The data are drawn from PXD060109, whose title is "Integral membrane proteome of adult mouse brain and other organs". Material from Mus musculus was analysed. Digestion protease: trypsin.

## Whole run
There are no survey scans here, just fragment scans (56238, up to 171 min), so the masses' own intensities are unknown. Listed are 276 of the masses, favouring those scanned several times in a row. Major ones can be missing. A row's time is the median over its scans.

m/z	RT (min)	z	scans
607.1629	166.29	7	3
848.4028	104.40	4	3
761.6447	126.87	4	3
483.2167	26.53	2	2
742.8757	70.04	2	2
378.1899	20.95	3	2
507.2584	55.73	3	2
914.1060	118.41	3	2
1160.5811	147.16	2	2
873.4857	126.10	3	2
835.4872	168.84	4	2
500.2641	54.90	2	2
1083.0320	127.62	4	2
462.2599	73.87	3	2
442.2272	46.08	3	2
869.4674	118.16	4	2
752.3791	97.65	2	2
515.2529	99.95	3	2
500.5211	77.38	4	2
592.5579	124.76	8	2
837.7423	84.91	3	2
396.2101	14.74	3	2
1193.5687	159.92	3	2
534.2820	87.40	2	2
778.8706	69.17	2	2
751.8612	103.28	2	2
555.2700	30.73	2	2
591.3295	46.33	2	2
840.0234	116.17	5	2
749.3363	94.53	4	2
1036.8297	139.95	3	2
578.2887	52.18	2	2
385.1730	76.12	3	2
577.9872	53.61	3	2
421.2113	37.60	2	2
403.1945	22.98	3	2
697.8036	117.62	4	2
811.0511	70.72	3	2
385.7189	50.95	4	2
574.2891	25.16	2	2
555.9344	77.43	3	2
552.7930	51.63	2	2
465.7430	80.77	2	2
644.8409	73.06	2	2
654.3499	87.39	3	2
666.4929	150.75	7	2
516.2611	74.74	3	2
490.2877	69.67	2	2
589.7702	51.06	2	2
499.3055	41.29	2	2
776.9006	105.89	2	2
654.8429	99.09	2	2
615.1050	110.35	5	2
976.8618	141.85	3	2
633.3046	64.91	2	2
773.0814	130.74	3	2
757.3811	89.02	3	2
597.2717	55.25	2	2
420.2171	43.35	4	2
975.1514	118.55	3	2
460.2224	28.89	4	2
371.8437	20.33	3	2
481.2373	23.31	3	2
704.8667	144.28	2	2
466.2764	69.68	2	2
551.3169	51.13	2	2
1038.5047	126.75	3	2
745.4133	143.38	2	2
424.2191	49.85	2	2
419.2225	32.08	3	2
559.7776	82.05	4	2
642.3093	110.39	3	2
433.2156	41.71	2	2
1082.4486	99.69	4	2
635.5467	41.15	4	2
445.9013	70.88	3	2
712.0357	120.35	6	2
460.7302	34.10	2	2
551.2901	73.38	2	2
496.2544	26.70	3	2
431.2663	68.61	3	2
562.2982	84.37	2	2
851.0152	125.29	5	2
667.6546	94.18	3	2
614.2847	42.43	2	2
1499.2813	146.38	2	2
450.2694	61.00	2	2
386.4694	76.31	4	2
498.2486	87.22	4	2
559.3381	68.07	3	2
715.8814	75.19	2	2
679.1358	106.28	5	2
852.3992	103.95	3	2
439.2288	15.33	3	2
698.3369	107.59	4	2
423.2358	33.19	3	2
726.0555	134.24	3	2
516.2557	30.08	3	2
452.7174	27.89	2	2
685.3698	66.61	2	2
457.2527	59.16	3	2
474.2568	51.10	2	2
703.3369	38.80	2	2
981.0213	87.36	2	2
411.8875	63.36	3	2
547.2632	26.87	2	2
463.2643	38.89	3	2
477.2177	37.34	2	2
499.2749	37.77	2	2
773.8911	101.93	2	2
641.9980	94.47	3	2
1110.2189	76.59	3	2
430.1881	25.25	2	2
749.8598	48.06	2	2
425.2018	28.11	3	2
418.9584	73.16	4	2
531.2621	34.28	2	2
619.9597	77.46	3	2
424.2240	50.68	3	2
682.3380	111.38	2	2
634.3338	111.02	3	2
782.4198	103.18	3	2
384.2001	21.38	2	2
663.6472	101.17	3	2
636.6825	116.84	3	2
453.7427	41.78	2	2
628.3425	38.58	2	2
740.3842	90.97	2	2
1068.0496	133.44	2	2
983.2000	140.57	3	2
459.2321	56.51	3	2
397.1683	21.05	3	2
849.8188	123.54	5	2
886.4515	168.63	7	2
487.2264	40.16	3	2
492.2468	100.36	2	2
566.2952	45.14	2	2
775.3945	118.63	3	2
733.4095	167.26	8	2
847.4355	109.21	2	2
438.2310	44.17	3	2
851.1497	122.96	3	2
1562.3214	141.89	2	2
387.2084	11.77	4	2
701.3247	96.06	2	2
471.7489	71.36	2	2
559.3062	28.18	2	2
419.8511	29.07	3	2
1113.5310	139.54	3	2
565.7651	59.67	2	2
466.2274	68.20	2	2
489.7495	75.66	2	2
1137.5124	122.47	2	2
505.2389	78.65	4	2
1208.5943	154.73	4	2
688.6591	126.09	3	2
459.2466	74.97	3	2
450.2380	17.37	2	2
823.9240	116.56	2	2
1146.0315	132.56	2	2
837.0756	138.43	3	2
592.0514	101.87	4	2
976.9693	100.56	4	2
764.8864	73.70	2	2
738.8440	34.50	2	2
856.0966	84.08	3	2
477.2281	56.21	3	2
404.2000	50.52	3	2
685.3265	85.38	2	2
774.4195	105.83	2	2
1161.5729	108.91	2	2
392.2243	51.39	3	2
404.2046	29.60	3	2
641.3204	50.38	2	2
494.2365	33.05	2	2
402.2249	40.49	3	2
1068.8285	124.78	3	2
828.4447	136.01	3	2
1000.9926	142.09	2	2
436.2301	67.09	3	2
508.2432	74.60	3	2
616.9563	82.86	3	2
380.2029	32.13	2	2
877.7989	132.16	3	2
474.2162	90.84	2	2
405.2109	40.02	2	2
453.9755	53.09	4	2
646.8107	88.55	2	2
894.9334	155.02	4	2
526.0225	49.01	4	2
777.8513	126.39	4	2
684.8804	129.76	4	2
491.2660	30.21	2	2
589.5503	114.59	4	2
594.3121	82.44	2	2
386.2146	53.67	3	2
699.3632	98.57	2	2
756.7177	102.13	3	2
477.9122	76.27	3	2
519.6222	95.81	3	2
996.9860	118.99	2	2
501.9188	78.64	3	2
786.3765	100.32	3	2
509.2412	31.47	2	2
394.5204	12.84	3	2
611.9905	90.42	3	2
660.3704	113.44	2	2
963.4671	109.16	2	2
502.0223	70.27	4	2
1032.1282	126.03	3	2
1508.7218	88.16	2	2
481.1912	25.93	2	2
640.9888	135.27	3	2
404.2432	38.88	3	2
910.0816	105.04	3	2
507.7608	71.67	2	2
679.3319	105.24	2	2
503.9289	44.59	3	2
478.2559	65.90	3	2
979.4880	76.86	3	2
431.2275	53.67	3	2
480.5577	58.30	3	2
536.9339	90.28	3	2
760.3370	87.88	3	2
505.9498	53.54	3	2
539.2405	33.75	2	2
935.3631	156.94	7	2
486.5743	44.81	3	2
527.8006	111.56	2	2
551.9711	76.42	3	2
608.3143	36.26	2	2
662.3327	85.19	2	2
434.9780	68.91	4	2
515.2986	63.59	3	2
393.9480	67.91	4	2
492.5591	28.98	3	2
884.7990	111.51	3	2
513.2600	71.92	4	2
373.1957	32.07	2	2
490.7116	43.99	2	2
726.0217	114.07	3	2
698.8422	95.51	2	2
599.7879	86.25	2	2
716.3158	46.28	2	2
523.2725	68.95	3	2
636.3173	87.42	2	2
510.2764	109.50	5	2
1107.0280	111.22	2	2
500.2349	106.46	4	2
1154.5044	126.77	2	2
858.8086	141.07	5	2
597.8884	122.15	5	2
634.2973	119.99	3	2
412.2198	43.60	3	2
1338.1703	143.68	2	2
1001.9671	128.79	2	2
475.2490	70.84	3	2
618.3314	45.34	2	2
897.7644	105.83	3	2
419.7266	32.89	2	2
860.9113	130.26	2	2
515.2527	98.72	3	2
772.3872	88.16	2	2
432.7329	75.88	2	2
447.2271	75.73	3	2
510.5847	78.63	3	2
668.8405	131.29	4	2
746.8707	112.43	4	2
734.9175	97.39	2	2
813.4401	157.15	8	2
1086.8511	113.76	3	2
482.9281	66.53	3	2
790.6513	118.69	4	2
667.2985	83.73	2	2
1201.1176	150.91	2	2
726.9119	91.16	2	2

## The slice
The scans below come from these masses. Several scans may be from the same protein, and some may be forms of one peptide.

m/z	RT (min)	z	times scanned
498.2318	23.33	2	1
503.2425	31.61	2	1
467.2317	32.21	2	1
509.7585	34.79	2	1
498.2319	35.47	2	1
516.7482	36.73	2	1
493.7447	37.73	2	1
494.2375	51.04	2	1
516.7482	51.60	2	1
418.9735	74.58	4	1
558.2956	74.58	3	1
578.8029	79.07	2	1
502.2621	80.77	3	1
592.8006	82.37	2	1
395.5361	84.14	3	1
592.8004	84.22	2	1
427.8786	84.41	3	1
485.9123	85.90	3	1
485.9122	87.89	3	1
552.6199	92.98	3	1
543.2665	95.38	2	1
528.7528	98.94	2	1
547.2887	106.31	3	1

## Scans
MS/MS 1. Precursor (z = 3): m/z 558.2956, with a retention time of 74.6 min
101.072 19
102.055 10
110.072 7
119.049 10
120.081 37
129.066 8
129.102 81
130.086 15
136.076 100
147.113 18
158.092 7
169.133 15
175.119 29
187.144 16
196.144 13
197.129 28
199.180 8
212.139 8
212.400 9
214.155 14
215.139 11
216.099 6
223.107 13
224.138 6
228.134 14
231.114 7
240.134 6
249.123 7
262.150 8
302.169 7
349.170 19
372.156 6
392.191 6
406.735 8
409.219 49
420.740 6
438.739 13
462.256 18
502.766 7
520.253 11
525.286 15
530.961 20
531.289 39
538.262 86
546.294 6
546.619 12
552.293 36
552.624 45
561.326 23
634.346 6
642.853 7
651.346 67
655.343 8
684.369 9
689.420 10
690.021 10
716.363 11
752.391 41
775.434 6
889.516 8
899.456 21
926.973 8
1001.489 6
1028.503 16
Assignment: QLM(ox)KKEFTLEFSR
Estimated probability: 0.99
Also possible: none
Labelled peaks: 175.119 = y1+, 262.150 = y2+, 409.219 = y3+, 538.262 = y4+, 651.346 = y5+, 752.391 = y6+, 899.456 = y7+, 1028.503 = y8+, 642.853 = y10++, 716.363 = y11++, 158.092 = y1-NH3+, 392.191 = y3-NH3+, 520.253 = y4-H2O+, 684.369 = y11-CH4SO++, 224.138 = b2-H2O+, 372.156 = b3-NH3+, 502.766 = b8-H2O++, 101.072 = a1+, 214.155 = a2+, 552.293 = p-H2O+++, 552.624 = p-NH3+++, 187.144 = internal TL-CO, 197.129 = internal TL-H2O, 215.139 = internal TL, 231.114 = internal FT-H2O, 249.123 = internal FT, 102.055 = imm. E, 120.081 = imm. F

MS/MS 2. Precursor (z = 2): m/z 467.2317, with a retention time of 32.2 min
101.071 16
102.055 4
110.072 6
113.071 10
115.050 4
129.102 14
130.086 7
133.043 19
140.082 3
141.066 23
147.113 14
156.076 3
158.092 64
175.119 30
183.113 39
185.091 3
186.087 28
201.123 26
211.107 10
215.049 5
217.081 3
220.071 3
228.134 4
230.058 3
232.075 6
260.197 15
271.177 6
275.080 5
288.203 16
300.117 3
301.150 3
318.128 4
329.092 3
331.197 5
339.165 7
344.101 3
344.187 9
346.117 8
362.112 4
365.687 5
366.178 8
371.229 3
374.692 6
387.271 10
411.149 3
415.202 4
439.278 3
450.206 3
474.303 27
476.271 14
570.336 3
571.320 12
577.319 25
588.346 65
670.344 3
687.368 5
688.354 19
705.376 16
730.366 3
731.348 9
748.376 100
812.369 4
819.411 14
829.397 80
Assignment: NAC(cam)NSVIR
Estimated probability: 0.99
Also possible: none
Labelled peaks: 175.119 = y1+, 288.203 = y2+, 387.271 = y3+, 474.303 = y4+, 588.346 = y5+, 748.376 = y6+, 374.692 = y6++, 819.411 = y7+, 186.087 = b2+, 346.117 = b3+, 271.177 = y2-NH3+, 570.336 = y5-H2O+, 571.320 = y5-NH3+, 730.366 = y6-H2O+, 731.348 = y6-NH3+, 365.687 = y6-H2O++, 366.178 = y6-NH3++, 329.092 = b3-NH3+, 158.092 = a2+, 232.075 = internal AC(cam), 275.080 = internal C(cam)N, 301.150 = internal NSV, 344.101 = internal C(cam)NS-H2O, 362.112 = internal C(cam)NS, 133.043 = imm. C(cam)

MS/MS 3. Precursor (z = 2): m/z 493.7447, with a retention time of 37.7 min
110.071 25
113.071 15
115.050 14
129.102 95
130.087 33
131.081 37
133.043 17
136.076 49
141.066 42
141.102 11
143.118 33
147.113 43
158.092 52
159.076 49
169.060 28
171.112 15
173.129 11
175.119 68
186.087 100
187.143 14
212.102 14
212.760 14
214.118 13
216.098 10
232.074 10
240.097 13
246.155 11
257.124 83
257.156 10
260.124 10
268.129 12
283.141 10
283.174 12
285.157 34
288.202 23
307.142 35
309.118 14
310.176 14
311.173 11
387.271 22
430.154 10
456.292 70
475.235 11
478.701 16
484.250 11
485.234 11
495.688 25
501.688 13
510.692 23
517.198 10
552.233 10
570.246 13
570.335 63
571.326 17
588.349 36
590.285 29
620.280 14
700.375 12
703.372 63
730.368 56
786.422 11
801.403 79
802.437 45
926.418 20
Relative to scan 2, this peptide measures about 53.03 Da heavier. The peaks in common include that scan's y1+, y2+ and y3+. Moved by the same mass: scan 2's y6+ to 801.403 (y7+ here).
Assignment: ANAC(cam)NS(-h2o)VIR
Estimated probability: 0.90
Also possible: none
Labelled peaks: 175.119 = y1+, 288.202 = y2+, 387.271 = y3+, 456.292 = y4+, 570.335 = y5+, 730.368 = y6+, 801.403 = y7+, 186.087 = b2+, 257.124 = b3+, 169.060 = b2-NH3+, 240.097 = b3-NH3+, 158.092 = a2+, 485.234 = p-NH3++, 283.141 = internal NS(-h2o)V, 133.043 = imm. C(cam)

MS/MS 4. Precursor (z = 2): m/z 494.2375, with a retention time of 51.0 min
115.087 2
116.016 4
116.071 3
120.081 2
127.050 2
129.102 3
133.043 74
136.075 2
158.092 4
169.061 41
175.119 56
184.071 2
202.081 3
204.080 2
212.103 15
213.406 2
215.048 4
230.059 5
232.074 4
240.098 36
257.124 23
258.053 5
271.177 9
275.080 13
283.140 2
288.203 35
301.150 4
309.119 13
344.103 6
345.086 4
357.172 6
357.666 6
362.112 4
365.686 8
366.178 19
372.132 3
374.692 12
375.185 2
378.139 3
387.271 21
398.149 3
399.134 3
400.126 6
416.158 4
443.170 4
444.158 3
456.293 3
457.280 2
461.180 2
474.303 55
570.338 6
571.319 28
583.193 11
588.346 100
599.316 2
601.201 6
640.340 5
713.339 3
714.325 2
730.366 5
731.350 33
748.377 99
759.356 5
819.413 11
Compared with scan 3, this peptide measures about 0.99 Da heavier. Shared peaks include scan 3's y1+, y2+ and y3+.
Assignment: AN(-nh3)AC(cam)NSVIR
Estimated probability: 0.75
Also possible: something else (prob. 0.25)
Labelled peaks: 175.119 = y1+, 288.203 = y2+, 387.271 = y3+, 474.303 = y4+, 588.346 = y5+, 748.377 = y6+, 374.692 = y6++, 819.413 = y7+, 169.061 = b2+, 240.098 = b3+, 400.126 = b4+, 601.201 = b6+, 158.092 = y1-NH3+, 271.177 = y2-NH3+, 456.293 = y4-H2O+, 457.280 = y4-NH3+, 570.338 = y5-H2O+, 571.319 = y5-NH3+, 730.366 = y6-H2O+, 731.350 = y6-NH3+, 365.686 = y6-H2O++, 366.178 = y6-NH3++, 583.193 = b6-H2O+, 212.103 = a3+, 372.132 = a4+, 184.071 = internal NS-H2O, 202.081 = internal NS, 204.080 = internal AC(cam)-CO, 232.074 = internal AC(cam), 275.080 = internal C(cam)N, 283.140 = internal NSV-H2O, 301.150 = internal NSV, 344.103 = internal C(cam)NS-H2O, 362.112 = internal C(cam)NS, 461.180 = internal C(cam)NSV, 133.043 = imm. C(cam)

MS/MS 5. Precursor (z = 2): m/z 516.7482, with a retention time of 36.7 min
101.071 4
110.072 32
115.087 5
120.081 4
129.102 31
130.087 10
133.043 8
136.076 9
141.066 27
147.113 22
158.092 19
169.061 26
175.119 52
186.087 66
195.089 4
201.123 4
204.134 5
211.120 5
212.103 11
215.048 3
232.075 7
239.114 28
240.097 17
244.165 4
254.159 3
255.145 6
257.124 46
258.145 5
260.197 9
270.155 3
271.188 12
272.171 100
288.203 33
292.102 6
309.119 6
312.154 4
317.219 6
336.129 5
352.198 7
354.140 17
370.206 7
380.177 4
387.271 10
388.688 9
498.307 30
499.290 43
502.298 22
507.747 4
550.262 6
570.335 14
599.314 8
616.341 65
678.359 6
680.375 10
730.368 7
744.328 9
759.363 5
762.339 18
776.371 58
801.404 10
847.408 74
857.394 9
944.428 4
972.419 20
Relative to scan 3, the neutral mass is about 46.01 Da heavier. Recurring here: that scan's b2+, b3+, y1+, y2+ and y3+. Moved by the same mass: that scan's y4+ to 502.298, y5+ to 616.341, y6+ to 776.371, y7+ to 847.408.
Assignment: ANAC(cam)NS(fo)VIR
Estimated probability: 0.90
Also possible: none
Labelled peaks: 175.119 = y1+, 288.203 = y2+, 387.271 = y3+, 502.298 = y4+, 616.341 = y5+, 776.371 = y6+, 388.688 = y6++, 847.408 = y7+, 186.087 = b2+, 257.124 = b3+, 599.314 = y5-NH3+, 380.177 = y6-NH3++, 944.428 = y8-NH3+, 169.061 = b2-NH3+, 239.114 = b3-H2O+, 240.097 = b3-NH3+, 158.092 = a2+, 507.747 = p-H2O++, 232.075 = internal AC(cam), 133.043 = imm. C(cam)

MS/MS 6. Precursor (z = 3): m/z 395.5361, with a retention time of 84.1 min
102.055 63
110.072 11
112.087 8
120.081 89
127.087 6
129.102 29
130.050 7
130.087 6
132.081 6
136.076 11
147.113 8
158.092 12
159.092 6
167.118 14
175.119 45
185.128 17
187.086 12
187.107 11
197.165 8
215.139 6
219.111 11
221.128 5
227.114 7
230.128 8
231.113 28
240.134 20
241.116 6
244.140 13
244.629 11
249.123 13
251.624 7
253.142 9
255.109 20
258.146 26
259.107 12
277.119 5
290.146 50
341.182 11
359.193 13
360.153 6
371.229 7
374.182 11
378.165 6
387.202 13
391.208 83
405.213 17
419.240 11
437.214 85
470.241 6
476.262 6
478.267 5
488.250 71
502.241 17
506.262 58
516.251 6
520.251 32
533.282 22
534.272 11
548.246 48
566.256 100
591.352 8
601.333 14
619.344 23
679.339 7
Assignment: KEFTLEFS(fo)R
Estimated probability: 0.90
Also possible: none
Labelled peaks: 175.119 = y1+, 290.146 = y2+, 437.214 = y3+, 219.111 = y3++, 566.256 = y4+, 679.339 = y5+, 258.146 = b2+, 405.213 = b3+, 506.262 = b4+, 619.344 = b5+, 158.092 = y1-NH3+, 548.246 = y4-H2O+, 240.134 = b2-H2O+, 241.116 = b2-NH3+, 387.202 = b3-H2O+, 488.250 = b4-H2O+, 244.629 = b4-H2O++, 601.333 = b5-H2O+, 478.267 = a4+, 591.352 = a5+, 215.139 = internal TL, 221.128 = internal FT-CO, 231.113 = internal FT-H2O, 249.123 = internal FT, 259.107 = internal EF-H2O, 277.119 = internal EF, 360.153 = internal EFT-H2O, 378.165 = internal EFT, 102.055 = imm. E, 112.087 = imm. R-NH3, 120.081 = imm. F

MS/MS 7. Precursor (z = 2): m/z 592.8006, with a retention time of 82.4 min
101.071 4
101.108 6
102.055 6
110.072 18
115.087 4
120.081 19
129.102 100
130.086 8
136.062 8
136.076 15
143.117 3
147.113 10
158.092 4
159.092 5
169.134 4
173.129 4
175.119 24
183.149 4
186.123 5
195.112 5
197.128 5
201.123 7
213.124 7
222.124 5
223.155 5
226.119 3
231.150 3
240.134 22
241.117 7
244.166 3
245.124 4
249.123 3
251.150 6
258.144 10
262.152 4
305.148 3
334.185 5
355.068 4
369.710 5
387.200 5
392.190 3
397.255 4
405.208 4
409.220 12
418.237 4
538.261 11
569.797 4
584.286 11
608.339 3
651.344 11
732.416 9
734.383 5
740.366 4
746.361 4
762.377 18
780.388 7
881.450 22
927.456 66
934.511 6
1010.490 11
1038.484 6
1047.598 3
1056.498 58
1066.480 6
Same neutral mass as scan 6, in a different charge state, but 2 min earlier. A modification may sit on another residue here, which would move the fragments between the two sites. The peaks in common include scan 6's b2+, b3+ and y1+.
Assignment: KEFT(fo)LEFSR
Estimated probability: 0.90
Also possible: none
Labelled peaks: 175.119 = y1+, 262.152 = y2+, 409.220 = y3+, 538.261 = y4+, 651.344 = y5+, 780.388 = y6+, 927.456 = y7+, 1056.498 = y8+, 258.144 = b2+, 405.208 = b3+, 1010.490 = b8+, 158.092 = y1-NH3+, 245.124 = y2-NH3+, 392.190 = y3-NH3+, 762.377 = y6-H2O+, 1038.484 = y8-H2O+, 240.134 = b2-H2O+, 241.117 = b2-NH3+, 387.200 = b3-H2O+, 101.108 = a1+, 584.286 = p-NH3++, 102.055 = imm. E, 120.081 = imm. F

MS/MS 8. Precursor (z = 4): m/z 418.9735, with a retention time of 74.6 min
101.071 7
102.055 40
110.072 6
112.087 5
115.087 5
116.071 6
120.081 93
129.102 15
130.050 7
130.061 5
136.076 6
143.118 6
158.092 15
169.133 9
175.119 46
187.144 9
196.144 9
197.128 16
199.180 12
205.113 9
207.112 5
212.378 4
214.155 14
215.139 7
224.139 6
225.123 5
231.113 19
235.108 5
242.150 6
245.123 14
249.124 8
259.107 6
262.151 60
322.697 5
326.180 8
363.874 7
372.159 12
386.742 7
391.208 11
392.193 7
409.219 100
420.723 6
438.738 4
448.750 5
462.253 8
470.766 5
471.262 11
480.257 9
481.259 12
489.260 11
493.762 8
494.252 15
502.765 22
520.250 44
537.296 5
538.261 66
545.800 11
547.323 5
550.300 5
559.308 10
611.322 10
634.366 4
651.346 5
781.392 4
Same neutral mass as scan 1, at another charge and at about the same time. The peaks in common include scan 1's y1+, y2+, y3+, y4+ and y5+.
Assignment: QLM(ox)KKEFTLEFSR
Estimated probability: 0.99
Also possible: none
Labelled peaks: 175.119 = y1+, 262.151 = y2+, 409.219 = y3+, 205.113 = y3++, 538.261 = y4+, 651.346 = y5+, 326.180 = y5++, 242.150 = b2+, 158.092 = y1-NH3+, 245.123 = y2-NH3+, 391.208 = y3-H2O+, 392.193 = y3-NH3+, 520.250 = y4-H2O+, 224.139 = b2-H2O+, 225.123 = b2-NH3+, 372.159 = b3-NH3+, 502.765 = b8-H2O++, 559.308 = b9-H2O++, 101.071 = a1+, 214.155 = a2+, 187.144 = internal TL-CO, 197.128 = internal TL-H2O, 207.112 = internal FS-CO, 215.139 = internal TL, 231.113 = internal FT-H2O, 235.108 = internal FS, 249.124 = internal FT, 102.055 = imm. E, 112.087 = imm. R-NH3, 120.081 = imm. F

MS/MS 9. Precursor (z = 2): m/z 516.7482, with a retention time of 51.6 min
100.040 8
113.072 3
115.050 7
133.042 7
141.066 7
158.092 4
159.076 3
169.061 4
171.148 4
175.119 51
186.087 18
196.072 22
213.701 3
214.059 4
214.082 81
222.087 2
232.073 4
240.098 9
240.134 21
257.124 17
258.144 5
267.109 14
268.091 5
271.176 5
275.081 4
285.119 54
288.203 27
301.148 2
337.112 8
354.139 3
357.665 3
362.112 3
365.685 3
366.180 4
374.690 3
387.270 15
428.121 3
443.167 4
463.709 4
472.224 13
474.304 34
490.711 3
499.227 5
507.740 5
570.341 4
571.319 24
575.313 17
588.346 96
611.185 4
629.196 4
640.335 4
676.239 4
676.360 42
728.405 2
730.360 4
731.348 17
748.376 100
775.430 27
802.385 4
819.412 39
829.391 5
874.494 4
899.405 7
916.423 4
Same precursor as scan 5, but 15 min later. A modification may sit on another residue here, which would move the fragments between the two sites. Shared peaks include that scan's y1+, y2+ and y3+.
Assignment: (fo)-ANAC(cam)NSVIR
Estimated probability: 0.85
Also possible: something else (prob. 0.15)
Labelled peaks: 175.119 = y1+, 288.203 = y2+, 387.270 = y3+, 474.304 = y4+, 588.346 = y5+, 748.376 = y6+, 374.690 = y6++, 819.412 = y7+, 100.040 = b1+, 214.082 = b2+, 285.119 = b3+, 158.092 = y1-NH3+, 271.176 = y2-NH3+, 570.341 = y5-H2O+, 571.319 = y5-NH3+, 730.360 = y6-H2O+, 731.348 = y6-NH3+, 365.685 = y6-H2O++, 366.180 = y6-NH3++, 802.385 = y7-NH3+, 916.423 = y8-NH3+, 196.072 = b2-H2O+, 267.109 = b3-H2O+, 268.091 = b3-NH3+, 428.121 = b4-NH3+, 629.196 = b6-NH3+, 186.087 = a2+, 257.124 = a3+, 507.740 = p-H2O++, 232.073 = internal AC(cam), 275.081 = internal C(cam)N, 301.148 = internal NSV, 362.112 = internal C(cam)NS, 133.042 = imm. C(cam)

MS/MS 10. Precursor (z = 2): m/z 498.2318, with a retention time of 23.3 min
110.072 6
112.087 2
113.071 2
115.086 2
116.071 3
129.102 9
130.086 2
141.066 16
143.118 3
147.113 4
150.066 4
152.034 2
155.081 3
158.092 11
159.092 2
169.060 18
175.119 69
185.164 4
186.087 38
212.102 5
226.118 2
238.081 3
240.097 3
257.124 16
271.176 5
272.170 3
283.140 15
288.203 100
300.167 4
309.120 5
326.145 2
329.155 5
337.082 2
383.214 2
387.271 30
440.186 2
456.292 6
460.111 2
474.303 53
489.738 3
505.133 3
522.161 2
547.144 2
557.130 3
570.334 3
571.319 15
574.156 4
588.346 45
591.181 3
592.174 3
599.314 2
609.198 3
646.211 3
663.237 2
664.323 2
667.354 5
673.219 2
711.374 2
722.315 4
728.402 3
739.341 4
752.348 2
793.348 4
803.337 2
Relative to scan 3, this peptide measures about 8.97 Da heavier. Shared peaks include that scan's b2+, b3+, y1+, y2+ and y3+. Shifted by that mass: scan 3's y6+ to 739.341.
Assignment: ANAC(triox)NSVIR
Estimated probability: 0.90
Also possible: none
Labelled peaks: 175.119 = y1+, 288.203 = y2+, 387.271 = y3+, 474.303 = y4+, 588.346 = y5+, 739.341 = y6+, 186.087 = b2+, 257.124 = b3+, 522.161 = b5+, 609.198 = b6+, 271.176 = y2-NH3+, 456.292 = y4-H2O+, 570.334 = y5-H2O+, 571.319 = y5-NH3+, 722.315 = y6-NH3+, 793.348 = y7-NH3+, 169.060 = b2-NH3+, 240.097 = b3-NH3+, 505.133 = b5-NH3+, 591.181 = b6-H2O+, 803.337 = b8-H2O+, 158.092 = a2+, 337.082 = internal NAC(triox), 112.087 = imm. R-NH3

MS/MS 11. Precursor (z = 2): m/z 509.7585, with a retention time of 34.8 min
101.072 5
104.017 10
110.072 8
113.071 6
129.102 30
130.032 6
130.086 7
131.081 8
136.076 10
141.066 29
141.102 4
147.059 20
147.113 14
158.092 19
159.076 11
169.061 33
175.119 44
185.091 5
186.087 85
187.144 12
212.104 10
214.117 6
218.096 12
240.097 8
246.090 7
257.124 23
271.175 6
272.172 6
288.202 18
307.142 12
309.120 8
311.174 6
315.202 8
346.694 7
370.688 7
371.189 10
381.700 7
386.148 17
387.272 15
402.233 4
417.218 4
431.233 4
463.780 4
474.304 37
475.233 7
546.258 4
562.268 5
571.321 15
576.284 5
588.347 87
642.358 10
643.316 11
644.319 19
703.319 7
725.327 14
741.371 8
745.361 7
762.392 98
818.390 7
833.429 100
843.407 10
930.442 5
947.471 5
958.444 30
Compared with scan 5, this peptide measures about 13.98 Da lighter. Recurring here: scan 5's b2+, b3+, y1+, y2+ and y3+. Moved by the same mass, divided by the ion's charge: scan 5's y6+ to 762.392, y6++ to 381.700, y7+ to 833.429.
Assignment: ANAC(pam)NSVIR
Estimated probability: 0.90
Also possible: none
Labelled peaks: 175.119 = y1+, 288.202 = y2+, 387.272 = y3+, 474.304 = y4+, 588.347 = y5+, 762.392 = y6+, 381.700 = y6++, 833.429 = y7+, 417.218 = y7++, 947.471 = y8+, 186.087 = b2+, 257.124 = b3+, 271.175 = y2-NH3+, 571.321 = y5-NH3+, 745.361 = y6-NH3+, 930.442 = y8-NH3+, 169.061 = b2-NH3+, 240.097 = b3-NH3+, 158.092 = a2+, 218.096 = internal AC(pam)-CO, 246.090 = internal AC(pam)

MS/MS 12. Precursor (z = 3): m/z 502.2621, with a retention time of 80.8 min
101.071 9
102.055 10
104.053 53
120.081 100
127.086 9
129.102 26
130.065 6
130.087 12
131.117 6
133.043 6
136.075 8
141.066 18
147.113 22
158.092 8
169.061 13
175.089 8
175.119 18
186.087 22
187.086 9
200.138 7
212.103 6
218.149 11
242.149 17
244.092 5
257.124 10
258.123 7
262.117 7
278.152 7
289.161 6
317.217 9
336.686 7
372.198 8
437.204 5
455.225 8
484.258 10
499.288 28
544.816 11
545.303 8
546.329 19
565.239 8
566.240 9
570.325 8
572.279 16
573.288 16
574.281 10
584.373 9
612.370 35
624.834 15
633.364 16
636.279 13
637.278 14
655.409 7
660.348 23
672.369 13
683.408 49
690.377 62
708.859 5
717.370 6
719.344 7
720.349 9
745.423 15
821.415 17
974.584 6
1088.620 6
Compared with scan 5, the neutral mass is about 472.28 Da heavier. Recurring here: scan 5's b2+ and b3+. Moved by the same mass, divided by the ion's charge: that scan's y4+ to 974.584 (y8+ here), y5+ to 1088.620 (y9+ here), y6++ to 624.834 (y10++ here).
Assignment: ANAC(cam)NSVIRQLMK
Estimated probability: 0.99
Also possible: none
Labelled peaks: 147.113 = y1+, 278.152 = y2+, 974.584 = y8+, 1088.620 = y9+, 544.816 = y9++, 624.834 = y10++, 660.348 = y11++, 717.370 = y12++, 186.087 = b2+, 257.124 = b3+, 129.102 = y1-H2O+, 130.087 = y1-NH3+, 708.859 = y12-NH3++, 169.061 = b2-NH3+, 158.092 = a2+, 101.071 = imm. Q, 104.053 = imm. M, 133.043 = imm. C(cam)
Probable co-eluting peptide: KAEIGIAMGSGTAVAK/3 at m/z 501.94, with 200.138 = b2+, 218.149 = y2+, 317.217 = y3+, 499.288 = b5+, 612.370 = b6+, 683.408 = b7+, 690.377 = y8+, 821.415 = y9+

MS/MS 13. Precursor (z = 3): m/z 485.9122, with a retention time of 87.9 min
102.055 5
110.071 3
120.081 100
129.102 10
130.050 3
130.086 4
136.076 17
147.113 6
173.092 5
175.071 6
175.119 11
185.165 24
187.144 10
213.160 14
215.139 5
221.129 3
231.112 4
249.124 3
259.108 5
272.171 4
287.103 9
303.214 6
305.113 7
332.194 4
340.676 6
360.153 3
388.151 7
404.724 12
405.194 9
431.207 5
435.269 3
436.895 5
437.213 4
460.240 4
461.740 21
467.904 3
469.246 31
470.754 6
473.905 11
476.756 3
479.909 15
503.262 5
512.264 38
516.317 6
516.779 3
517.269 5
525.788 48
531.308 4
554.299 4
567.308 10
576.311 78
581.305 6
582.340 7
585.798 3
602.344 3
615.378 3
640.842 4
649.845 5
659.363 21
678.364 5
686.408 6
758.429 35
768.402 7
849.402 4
Assignment: (fo)-EFTLEFSRDRK
Estimated probability: 0.75
Also possible: something else (prob. 0.25)
Labelled peaks: 147.113 = y1+, 303.214 = y2+, 404.724 = y6++, 469.246 = y7++, 525.788 = y8++, 576.311 = y9++, 649.845 = y10++, 305.113 = b2+, 129.102 = y1-H2O+, 130.086 = y1-NH3+, 460.240 = y7-H2O++, 516.779 = y8-H2O++, 517.269 = y8-NH3++, 567.308 = y9-H2O++, 640.842 = y10-H2O++, 287.103 = b2-H2O+, 388.151 = b3-H2O+, 130.050 = a1+, 479.909 = p-H2O+++, 187.144 = internal TL-CO, 215.139 = internal TL, 221.129 = internal FT-CO, 231.112 = internal FT-H2O, 249.124 = internal FT, 102.055 = imm. E, 120.081 = imm. F

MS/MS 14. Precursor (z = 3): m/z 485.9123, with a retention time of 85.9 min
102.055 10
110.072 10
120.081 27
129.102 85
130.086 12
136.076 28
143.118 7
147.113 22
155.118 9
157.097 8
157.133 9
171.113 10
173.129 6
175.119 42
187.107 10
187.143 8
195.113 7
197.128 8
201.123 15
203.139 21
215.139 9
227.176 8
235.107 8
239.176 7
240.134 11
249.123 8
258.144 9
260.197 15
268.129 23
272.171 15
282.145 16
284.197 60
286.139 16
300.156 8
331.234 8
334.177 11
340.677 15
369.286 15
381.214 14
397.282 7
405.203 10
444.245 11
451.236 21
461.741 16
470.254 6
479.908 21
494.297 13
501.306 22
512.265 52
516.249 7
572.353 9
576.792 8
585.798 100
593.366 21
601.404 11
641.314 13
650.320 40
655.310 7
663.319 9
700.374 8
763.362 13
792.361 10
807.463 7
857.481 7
Assignment: (fo)-KEFTLEFSRDR
Estimated probability: 0.70
Also possible: K(fo)EFTLEFSRDR (prob. 0.15)
Labelled peaks for the leading candidate: 175.119 = y1+, 340.677 = y5++, 405.203 = y6++, 461.741 = y7++, 512.265 = y8++, 585.798 = y9++, 650.320 = y10++, 157.097 = b1+, 286.139 = b2+, 641.314 = b10++, 663.319 = y5-NH3+, 792.361 = y6-NH3+, 576.792 = y9-H2O++, 268.129 = b2-H2O+, 516.249 = b4-H2O+, 129.102 = a1+, 258.144 = a2+, 479.908 = p-H2O+++, 187.143 = internal TL-CO, 197.128 = internal TL-H2O, 215.139 = internal TL, 235.107 = internal FS, 249.123 = internal FT, 102.055 = imm. E, 120.081 = imm. F

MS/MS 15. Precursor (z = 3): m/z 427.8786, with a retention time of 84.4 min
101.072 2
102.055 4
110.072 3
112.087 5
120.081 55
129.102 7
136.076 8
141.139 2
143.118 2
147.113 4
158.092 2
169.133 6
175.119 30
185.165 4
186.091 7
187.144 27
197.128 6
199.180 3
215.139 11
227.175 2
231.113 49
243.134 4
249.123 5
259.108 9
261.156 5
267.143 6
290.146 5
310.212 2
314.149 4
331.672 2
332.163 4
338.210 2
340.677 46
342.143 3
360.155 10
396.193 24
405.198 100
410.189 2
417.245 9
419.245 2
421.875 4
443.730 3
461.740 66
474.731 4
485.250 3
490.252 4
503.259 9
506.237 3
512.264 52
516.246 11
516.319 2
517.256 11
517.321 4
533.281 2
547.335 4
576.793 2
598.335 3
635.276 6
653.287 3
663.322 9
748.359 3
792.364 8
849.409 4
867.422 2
Assignment: EFT(-h2o)LEFSRDR
Estimated probability: 0.55
Also possible: E(-h2o)FTLEFSRDR (prob. 0.25); something else (prob. 0.20)
Labelled peaks for the leading candidate: 175.119 = y1+, 290.146 = y2+, 533.281 = y4+, 267.143 = y4++, 340.677 = y5++, 405.198 = y6++, 461.740 = y7++, 503.259 = y8++, 576.793 = y9++, 360.155 = b3+, 158.092 = y1-NH3+, 663.322 = y5-NH3+, 331.672 = y5-H2O++, 792.364 = y6-NH3+, 396.193 = y6-H2O++, 259.108 = b2-H2O+, 342.143 = b3-H2O+, 102.055 = a1+, 249.123 = a2+, 332.163 = a3+, 421.875 = p-H2O+++, 169.133 = internal T(-h2o)L-CO, 197.128 = internal T(-h2o)L, 215.139 = internal LE-CO, 231.113 = internal FT(-h2o), 243.134 = internal LE, 506.237 = internal FSRD, 112.087 = imm. R-NH3, 120.081 = imm. F

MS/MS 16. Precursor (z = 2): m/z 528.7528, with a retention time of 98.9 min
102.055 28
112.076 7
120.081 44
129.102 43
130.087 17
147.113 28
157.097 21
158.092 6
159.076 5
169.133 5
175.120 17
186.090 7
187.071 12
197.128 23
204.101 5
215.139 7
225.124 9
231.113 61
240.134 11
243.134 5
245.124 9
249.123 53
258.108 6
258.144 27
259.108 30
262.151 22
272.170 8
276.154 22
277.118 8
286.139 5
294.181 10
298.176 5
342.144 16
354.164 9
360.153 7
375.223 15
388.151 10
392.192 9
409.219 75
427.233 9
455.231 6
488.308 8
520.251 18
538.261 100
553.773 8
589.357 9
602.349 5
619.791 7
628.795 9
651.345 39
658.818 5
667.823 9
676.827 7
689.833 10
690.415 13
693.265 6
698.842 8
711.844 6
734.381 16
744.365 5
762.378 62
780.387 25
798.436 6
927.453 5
Compared with scan 7, the neutral mass is about 128.10 Da lighter. The peaks in common include that scan's y1+, y2+, y3+, y4+, y5+, y6+ and y7+. Moved by the same mass: scan 7's b3+ to 277.118 (b2+ here).
Assignment: EFT(fo)LEFSR
Estimated probability: 0.90
Also possible: none
Labelled peaks: 175.120 = y1+, 262.151 = y2+, 409.219 = y3+, 538.261 = y4+, 651.345 = y5+, 780.387 = y6+, 927.453 = y7+, 277.118 = b2+, 158.092 = y1-NH3+, 245.124 = y2-NH3+, 392.192 = y3-NH3+, 520.251 = y4-H2O+, 762.378 = y6-H2O+, 455.231 = y7-H2O++, 259.108 = b2-H2O+, 388.151 = b3-H2O+, 102.055 = a1+, 249.123 = a2+, 215.139 = internal T(fo)L-CO, 225.124 = internal T(fo)L-H2O, 243.134 = internal T(fo)L, 120.081 = imm. F

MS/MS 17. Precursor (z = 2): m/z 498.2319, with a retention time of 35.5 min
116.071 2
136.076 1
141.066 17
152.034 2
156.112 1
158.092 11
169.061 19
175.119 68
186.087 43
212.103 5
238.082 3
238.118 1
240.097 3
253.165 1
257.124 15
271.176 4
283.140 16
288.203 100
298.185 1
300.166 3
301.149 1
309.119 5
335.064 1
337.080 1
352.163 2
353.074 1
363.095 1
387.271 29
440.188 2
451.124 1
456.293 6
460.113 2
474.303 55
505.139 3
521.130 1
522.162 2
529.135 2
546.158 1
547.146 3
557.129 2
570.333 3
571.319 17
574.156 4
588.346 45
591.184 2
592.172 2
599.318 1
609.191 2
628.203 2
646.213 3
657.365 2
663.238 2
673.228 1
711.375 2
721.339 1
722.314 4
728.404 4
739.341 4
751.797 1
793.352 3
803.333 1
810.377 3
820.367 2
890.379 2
Same precursor as scan 10, but 12 min later. Shared peaks include scan 10's b5+, b6+, y1+, y2+, y3+, y4+, y5+ and y6+.
Assignment: ANAC(triox)NSVIR
Estimated probability: 0.90
Also possible: none
Labelled peaks: 175.119 = y1+, 288.203 = y2+, 387.271 = y3+, 474.303 = y4+, 588.346 = y5+, 739.341 = y6+, 810.377 = y7+, 186.087 = b2+, 257.124 = b3+, 522.162 = b5+, 609.191 = b6+, 271.176 = y2-NH3+, 456.293 = y4-H2O+, 570.333 = y5-H2O+, 571.319 = y5-NH3+, 722.314 = y6-NH3+, 793.352 = y7-NH3+, 169.061 = b2-NH3+, 240.097 = b3-NH3+, 505.139 = b5-NH3+, 591.184 = b6-H2O+, 592.172 = b6-NH3+, 803.333 = b8-H2O+, 158.092 = a2+, 283.140 = internal NSV-H2O, 301.149 = internal NSV, 335.064 = internal C(triox)NS-H2O, 337.080 = internal NAC(triox), 353.074 = internal C(triox)NS, 451.124 = internal NAC(triox)N

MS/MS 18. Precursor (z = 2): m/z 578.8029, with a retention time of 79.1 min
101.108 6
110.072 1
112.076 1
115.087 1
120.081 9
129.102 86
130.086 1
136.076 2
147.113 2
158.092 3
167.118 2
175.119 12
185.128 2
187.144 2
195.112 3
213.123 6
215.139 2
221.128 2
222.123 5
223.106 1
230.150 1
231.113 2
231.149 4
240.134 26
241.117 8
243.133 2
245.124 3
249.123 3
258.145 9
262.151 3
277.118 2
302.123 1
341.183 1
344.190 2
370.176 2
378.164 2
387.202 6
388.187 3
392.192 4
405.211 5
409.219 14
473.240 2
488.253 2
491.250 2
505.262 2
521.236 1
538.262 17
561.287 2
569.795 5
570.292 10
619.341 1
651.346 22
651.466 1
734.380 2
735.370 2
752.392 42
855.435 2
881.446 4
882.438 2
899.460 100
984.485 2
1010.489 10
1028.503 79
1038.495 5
Relative to scan 6, the neutral mass is about 28.00 Da lighter. Recurring here: that scan's b2+, b3+, b5+ and y1+. Shifted by that mass: scan 6's y2+ to 262.151, y3+ to 409.219, y4+ to 538.262, y5+ to 651.346.
Assignment: KEFTLEFSR
Estimated probability: 0.99
Also possible: none
Labelled peaks: 175.119 = y1+, 262.151 = y2+, 409.219 = y3+, 538.262 = y4+, 651.346 = y5+, 752.392 = y6+, 899.460 = y7+, 1028.503 = y8+, 258.145 = b2+, 405.211 = b3+, 619.341 = b5+, 158.092 = y1-NH3+, 245.124 = y2-NH3+, 392.192 = y3-NH3+, 521.236 = y4-NH3+, 734.380 = y6-H2O+, 735.370 = y6-NH3+, 881.446 = y7-H2O+, 882.438 = y7-NH3+, 1010.489 = y8-H2O+, 240.134 = b2-H2O+, 241.117 = b2-NH3+, 387.202 = b3-H2O+, 388.187 = b3-NH3+, 488.253 = b4-H2O+, 101.108 = a1+, 230.150 = a2+, 569.795 = p-H2O++, 570.292 = p-NH3++, 187.144 = internal TL-CO, 215.139 = internal TL, 221.128 = internal FT-CO, 231.113 = internal FT-H2O, 243.133 = internal LE, 249.123 = internal FT, 277.118 = internal EF, 378.164 = internal EFT, 491.250 = internal EFTL, 120.081 = imm. F

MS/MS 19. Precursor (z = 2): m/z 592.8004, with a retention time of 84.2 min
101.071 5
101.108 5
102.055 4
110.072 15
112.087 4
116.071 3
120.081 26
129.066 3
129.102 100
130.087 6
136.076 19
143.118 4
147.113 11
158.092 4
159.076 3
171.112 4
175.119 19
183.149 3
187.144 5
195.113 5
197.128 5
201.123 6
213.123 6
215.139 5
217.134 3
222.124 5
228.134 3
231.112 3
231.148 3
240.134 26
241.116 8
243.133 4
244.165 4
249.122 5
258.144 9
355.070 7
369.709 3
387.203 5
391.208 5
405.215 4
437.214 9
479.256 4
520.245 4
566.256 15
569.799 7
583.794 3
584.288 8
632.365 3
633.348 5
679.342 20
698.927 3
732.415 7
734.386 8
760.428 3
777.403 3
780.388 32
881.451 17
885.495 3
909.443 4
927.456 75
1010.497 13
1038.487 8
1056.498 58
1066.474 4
The same neutral mass as scan 6, in a different charge state and at about the same time. The peaks in common include that scan's b2+, b3+, y1+, y3+, y4+ and y5+.
Assignment: KEFTLEFS(fo)R
Estimated probability: 0.90
Also possible: none
Labelled peaks: 175.119 = y1+, 437.214 = y3+, 566.256 = y4+, 679.342 = y5+, 780.388 = y6+, 927.456 = y7+, 1056.498 = y8+, 258.144 = b2+, 405.215 = b3+, 158.092 = y1-NH3+, 909.443 = y7-H2O+, 1038.487 = y8-H2O+, 240.134 = b2-H2O+, 241.116 = b2-NH3+, 387.203 = b3-H2O+, 101.108 = a1+, 583.794 = p-H2O++, 584.288 = p-NH3++, 187.144 = internal TL-CO, 197.128 = internal TL-H2O, 215.139 = internal TL, 231.112 = internal FT-H2O, 243.133 = internal LE, 249.122 = internal FT, 102.055 = imm. E, 112.087 = imm. R-NH3, 120.081 = imm. F

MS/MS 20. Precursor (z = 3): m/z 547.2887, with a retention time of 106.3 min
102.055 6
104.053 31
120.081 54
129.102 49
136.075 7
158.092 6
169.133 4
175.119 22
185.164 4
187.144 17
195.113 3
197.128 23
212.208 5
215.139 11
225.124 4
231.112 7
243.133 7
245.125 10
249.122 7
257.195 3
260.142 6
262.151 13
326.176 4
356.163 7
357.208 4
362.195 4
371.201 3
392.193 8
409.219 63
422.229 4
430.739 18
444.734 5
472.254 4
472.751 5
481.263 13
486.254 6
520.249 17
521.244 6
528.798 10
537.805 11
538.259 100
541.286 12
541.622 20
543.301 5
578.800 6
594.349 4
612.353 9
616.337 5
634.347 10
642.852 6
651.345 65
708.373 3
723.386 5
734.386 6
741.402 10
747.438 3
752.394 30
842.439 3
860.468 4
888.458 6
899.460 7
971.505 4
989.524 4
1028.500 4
Compared with scan 8, the neutral mass is about 33.02 Da lighter. Shared peaks include that scan's y1+, y2+, y3+, y4+, y5+ and y5++.
Assignment: (pyro)-QLMKKEFTLEFSR
Estimated probability: 0.99
Also possible: none
Labelled peaks: 175.119 = y1+, 262.151 = y2+, 409.219 = y3+, 538.259 = y4+, 651.345 = y5+, 326.176 = y5++, 752.394 = y6+, 899.460 = y7+, 1028.500 = y8+, 578.800 = y9++, 642.852 = y10++, 708.373 = y11++, 225.124 = b2+, 356.163 = b3+, 612.353 = b5+, 741.402 = b6+, 371.201 = b6++, 888.458 = b7+, 444.734 = b7++, 989.524 = b8+, 158.092 = y1-NH3+, 245.125 = y2-NH3+, 392.193 = y3-NH3+, 520.249 = y4-H2O+, 521.244 = y4-NH3+, 734.386 = y6-H2O+, 634.347 = y10-NH3++, 594.349 = b5-H2O+, 723.386 = b6-H2O+, 362.195 = b6-H2O++, 971.505 = b8-H2O+, 486.254 = b8-H2O++, 197.128 = a2+, 860.468 = a7+, 541.286 = p-H2O+++, 541.622 = p-NH3+++, 187.144 = internal TL-CO, 215.139 = internal TL, 231.112 = internal FT-H2O, 243.133 = internal LE, 249.122 = internal FT, 257.195 = internal KK, 260.142 = internal MK, 102.055 = imm. E, 104.053 = imm. M, 120.081 = imm. F

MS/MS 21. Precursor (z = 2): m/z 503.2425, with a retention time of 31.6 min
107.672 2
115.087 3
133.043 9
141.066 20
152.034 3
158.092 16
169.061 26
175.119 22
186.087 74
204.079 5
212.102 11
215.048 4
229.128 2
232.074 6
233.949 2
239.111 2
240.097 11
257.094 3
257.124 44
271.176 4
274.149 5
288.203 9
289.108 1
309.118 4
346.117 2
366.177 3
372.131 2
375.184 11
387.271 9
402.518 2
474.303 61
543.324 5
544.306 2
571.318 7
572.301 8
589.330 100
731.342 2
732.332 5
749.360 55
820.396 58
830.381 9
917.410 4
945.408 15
Compared with scan 17, this peptide measures about 10.02 Da heavier. Recurring here: scan 17's b2+, b3+, y1+, y2+, y3+ and y4+. Shifted by that mass: scan 17's y6+ to 749.360, y7+ to 820.396.
Assignment: ANAC(cam)N(deam)SVIR
Estimated probability: 0.99
Also possible: none
Labelled peaks: 175.119 = y1+, 288.203 = y2+, 387.271 = y3+, 474.303 = y4+, 589.330 = y5+, 749.360 = y6+, 375.184 = y6++, 820.396 = y7+, 186.087 = b2+, 257.124 = b3+, 271.176 = y2-NH3+, 571.318 = y5-H2O+, 572.301 = y5-NH3+, 732.332 = y6-NH3+, 366.177 = y6-H2O++, 917.410 = y8-NH3+, 169.061 = b2-NH3+, 239.111 = b3-H2O+, 240.097 = b3-NH3+, 158.092 = a2+, 229.128 = a3+, 204.079 = internal AC(cam)-CO, 232.074 = internal AC(cam), 346.117 = internal NAC(cam), 133.043 = imm. C(cam)

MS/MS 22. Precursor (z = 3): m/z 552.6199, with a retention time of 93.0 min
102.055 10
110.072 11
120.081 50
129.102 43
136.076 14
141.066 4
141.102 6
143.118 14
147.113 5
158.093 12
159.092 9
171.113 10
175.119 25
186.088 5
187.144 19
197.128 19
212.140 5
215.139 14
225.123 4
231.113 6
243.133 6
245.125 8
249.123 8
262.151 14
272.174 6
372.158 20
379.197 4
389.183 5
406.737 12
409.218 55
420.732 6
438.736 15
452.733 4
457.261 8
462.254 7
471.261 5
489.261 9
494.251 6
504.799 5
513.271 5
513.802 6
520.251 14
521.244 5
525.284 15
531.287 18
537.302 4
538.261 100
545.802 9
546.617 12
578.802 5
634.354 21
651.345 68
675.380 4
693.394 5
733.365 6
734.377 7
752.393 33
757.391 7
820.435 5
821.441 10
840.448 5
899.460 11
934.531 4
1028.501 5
Compared with scan 20, this peptide measures about 15.99 Da heavier. Shared peaks include scan 20's y2+, y3+, y4+, y5+, y6+, y7+, y8+ and y9++. Moved by the same mass, divided by the ion's charge: scan 20's b3+ to 372.158, b6+ to 757.391, b6++ to 379.197, b7++ to 452.733.
Assignment: (pyro)-QLM(ox)KKEFTLEFSR
Estimated probability: 0.99
Also possible: none
Labelled peaks: 175.119 = y1+, 262.151 = y2+, 409.218 = y3+, 538.261 = y4+, 651.345 = y5+, 752.393 = y6+, 899.460 = y7+, 1028.501 = y8+, 578.802 = y9++, 225.123 = b2+, 372.158 = b3+, 757.391 = b6+, 379.197 = b6++, 452.733 = b7++, 158.093 = y1-NH3+, 245.125 = y2-NH3+, 520.251 = y4-H2O+, 734.377 = y6-H2O+, 693.394 = b6-CH4SO+, 494.251 = b8-H2O++, 197.128 = a2+, 531.287 = p-CH4SO+++, 546.617 = p-H2O+++, 187.144 = internal TL-CO, 215.139 = internal TL, 231.113 = internal FT-H2O, 243.133 = internal LE, 249.123 = internal FT, 102.055 = imm. E, 120.081 = imm. F

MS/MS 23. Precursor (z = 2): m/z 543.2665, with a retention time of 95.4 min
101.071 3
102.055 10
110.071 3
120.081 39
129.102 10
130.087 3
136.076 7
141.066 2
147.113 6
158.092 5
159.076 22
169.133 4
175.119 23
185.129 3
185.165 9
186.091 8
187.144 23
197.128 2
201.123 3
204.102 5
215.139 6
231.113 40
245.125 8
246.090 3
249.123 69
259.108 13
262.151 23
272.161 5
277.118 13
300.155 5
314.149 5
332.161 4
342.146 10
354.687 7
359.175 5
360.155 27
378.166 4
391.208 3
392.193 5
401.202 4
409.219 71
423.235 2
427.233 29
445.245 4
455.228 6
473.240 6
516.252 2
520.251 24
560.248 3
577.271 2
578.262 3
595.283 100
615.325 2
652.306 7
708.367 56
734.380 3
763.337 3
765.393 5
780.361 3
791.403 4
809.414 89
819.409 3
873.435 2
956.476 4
Against scan 16, the neutral mass is about 29.03 Da heavier. Recurring here: scan 16's b2+, y1+, y2+ and y3+. Shifted by that mass: scan 16's y6+ to 809.414, y7+ to 956.476.
Assignment: EFTLE(cam)FSR
Estimated probability: 0.90
Also possible: none
Labelled peaks: 175.119 = y1+, 262.151 = y2+, 409.219 = y3+, 595.283 = y4+, 708.367 = y5+, 354.687 = y5++, 809.414 = y6+, 956.476 = y7+, 277.118 = b2+, 378.166 = b3+, 158.092 = y1-NH3+, 245.125 = y2-NH3+, 391.208 = y3-H2O+, 392.193 = y3-NH3+, 577.271 = y4-H2O+, 578.262 = y4-NH3+, 791.403 = y6-H2O+, 259.108 = b2-H2O+, 360.155 = b3-H2O+, 473.240 = b4-H2O+, 102.055 = a1+, 249.123 = a2+, 187.144 = internal TL-CO, 197.128 = internal TL-H2O, 215.139 = internal TL, 272.161 = internal LE(cam)-CO, 300.155 = internal LE(cam), 401.202 = internal TLE(cam), 120.081 = imm. F

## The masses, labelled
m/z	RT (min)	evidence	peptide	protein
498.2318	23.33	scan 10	ANAC(triox)NSVIR	Atp2a1
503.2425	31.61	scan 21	ANAC(cam)N(deam)SVIR	Atp2a1
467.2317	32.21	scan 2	NAC(cam)NSVIR	Atp2a1
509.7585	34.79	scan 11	ANAC(pam)NSVIR	Atp2a1
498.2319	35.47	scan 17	ANAC(triox)NSVIR	Atp2a1
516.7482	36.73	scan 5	ANAC(cam)NS(fo)VIR	Atp2a1
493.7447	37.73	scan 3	ANAC(cam)NS(-h2o)VIR	Atp2a1
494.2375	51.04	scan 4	AN(-nh3)AC(cam)NSVIR (uncertain)	Atp2a1, if the peptide is right
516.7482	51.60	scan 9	(fo)-ANAC(cam)NSVIR	Atp2a1
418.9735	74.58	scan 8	QLM(ox)KKEFTLEFSR	Atp2a1 (or a close relative)
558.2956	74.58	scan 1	QLM(ox)KKEFTLEFSR	Atp2a1 (or a close relative)
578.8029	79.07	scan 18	KEFTLEFSR	Atp2a1 (or a close relative)
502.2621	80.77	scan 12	ANAC(cam)NSVIRQLMK	Atp2a1
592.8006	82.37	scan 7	KEFT(fo)LEFSR	Atp2a1 (or a close relative)
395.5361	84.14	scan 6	KEFTLEFS(fo)R	Atp2a1 (or a close relative)
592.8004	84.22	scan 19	KEFTLEFS(fo)R	Atp2a1 (or a close relative)
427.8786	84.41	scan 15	EFT(-h2o)LEFSRDR (uncertain)	Atp2a1 (or a close relative), if the peptide is right
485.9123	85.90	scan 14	(fo)-KEFTLEFSRDR (site uncertain)	Atp2a1 (or a close relative)
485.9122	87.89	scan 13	(fo)-EFTLEFSRDRK (uncertain)	Atp2a1 (or a close relative), if the peptide is right
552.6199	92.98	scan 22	(pyro)-QLM(ox)KKEFTLEFSR	Atp2a1 (or a close relative)
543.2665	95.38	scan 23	EFTLE(cam)FSR	Atp2a1 (or a close relative)
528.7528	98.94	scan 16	EFT(fo)LEFSR	Atp2a1 (or a close relative)
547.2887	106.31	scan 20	(pyro)-QLMKKEFTLEFSR	Atp2a1 (or a close relative)

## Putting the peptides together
- Scans 1, 2, 3, 5, 6, 7, 8, 9, 10, 11, 12, 14, 16, 17, 18, 19, 20, 21, 22 and 23: 7 peptides of Sarcoplasmic/endoplasmic reticulum calcium ATPase 1 (Atp2a1, Q8R429). These scans cover residues 468-491 of its 994 residues. 4 of the peptides could also come from a close relative. Scans 4, 13 and 15 may belong here too.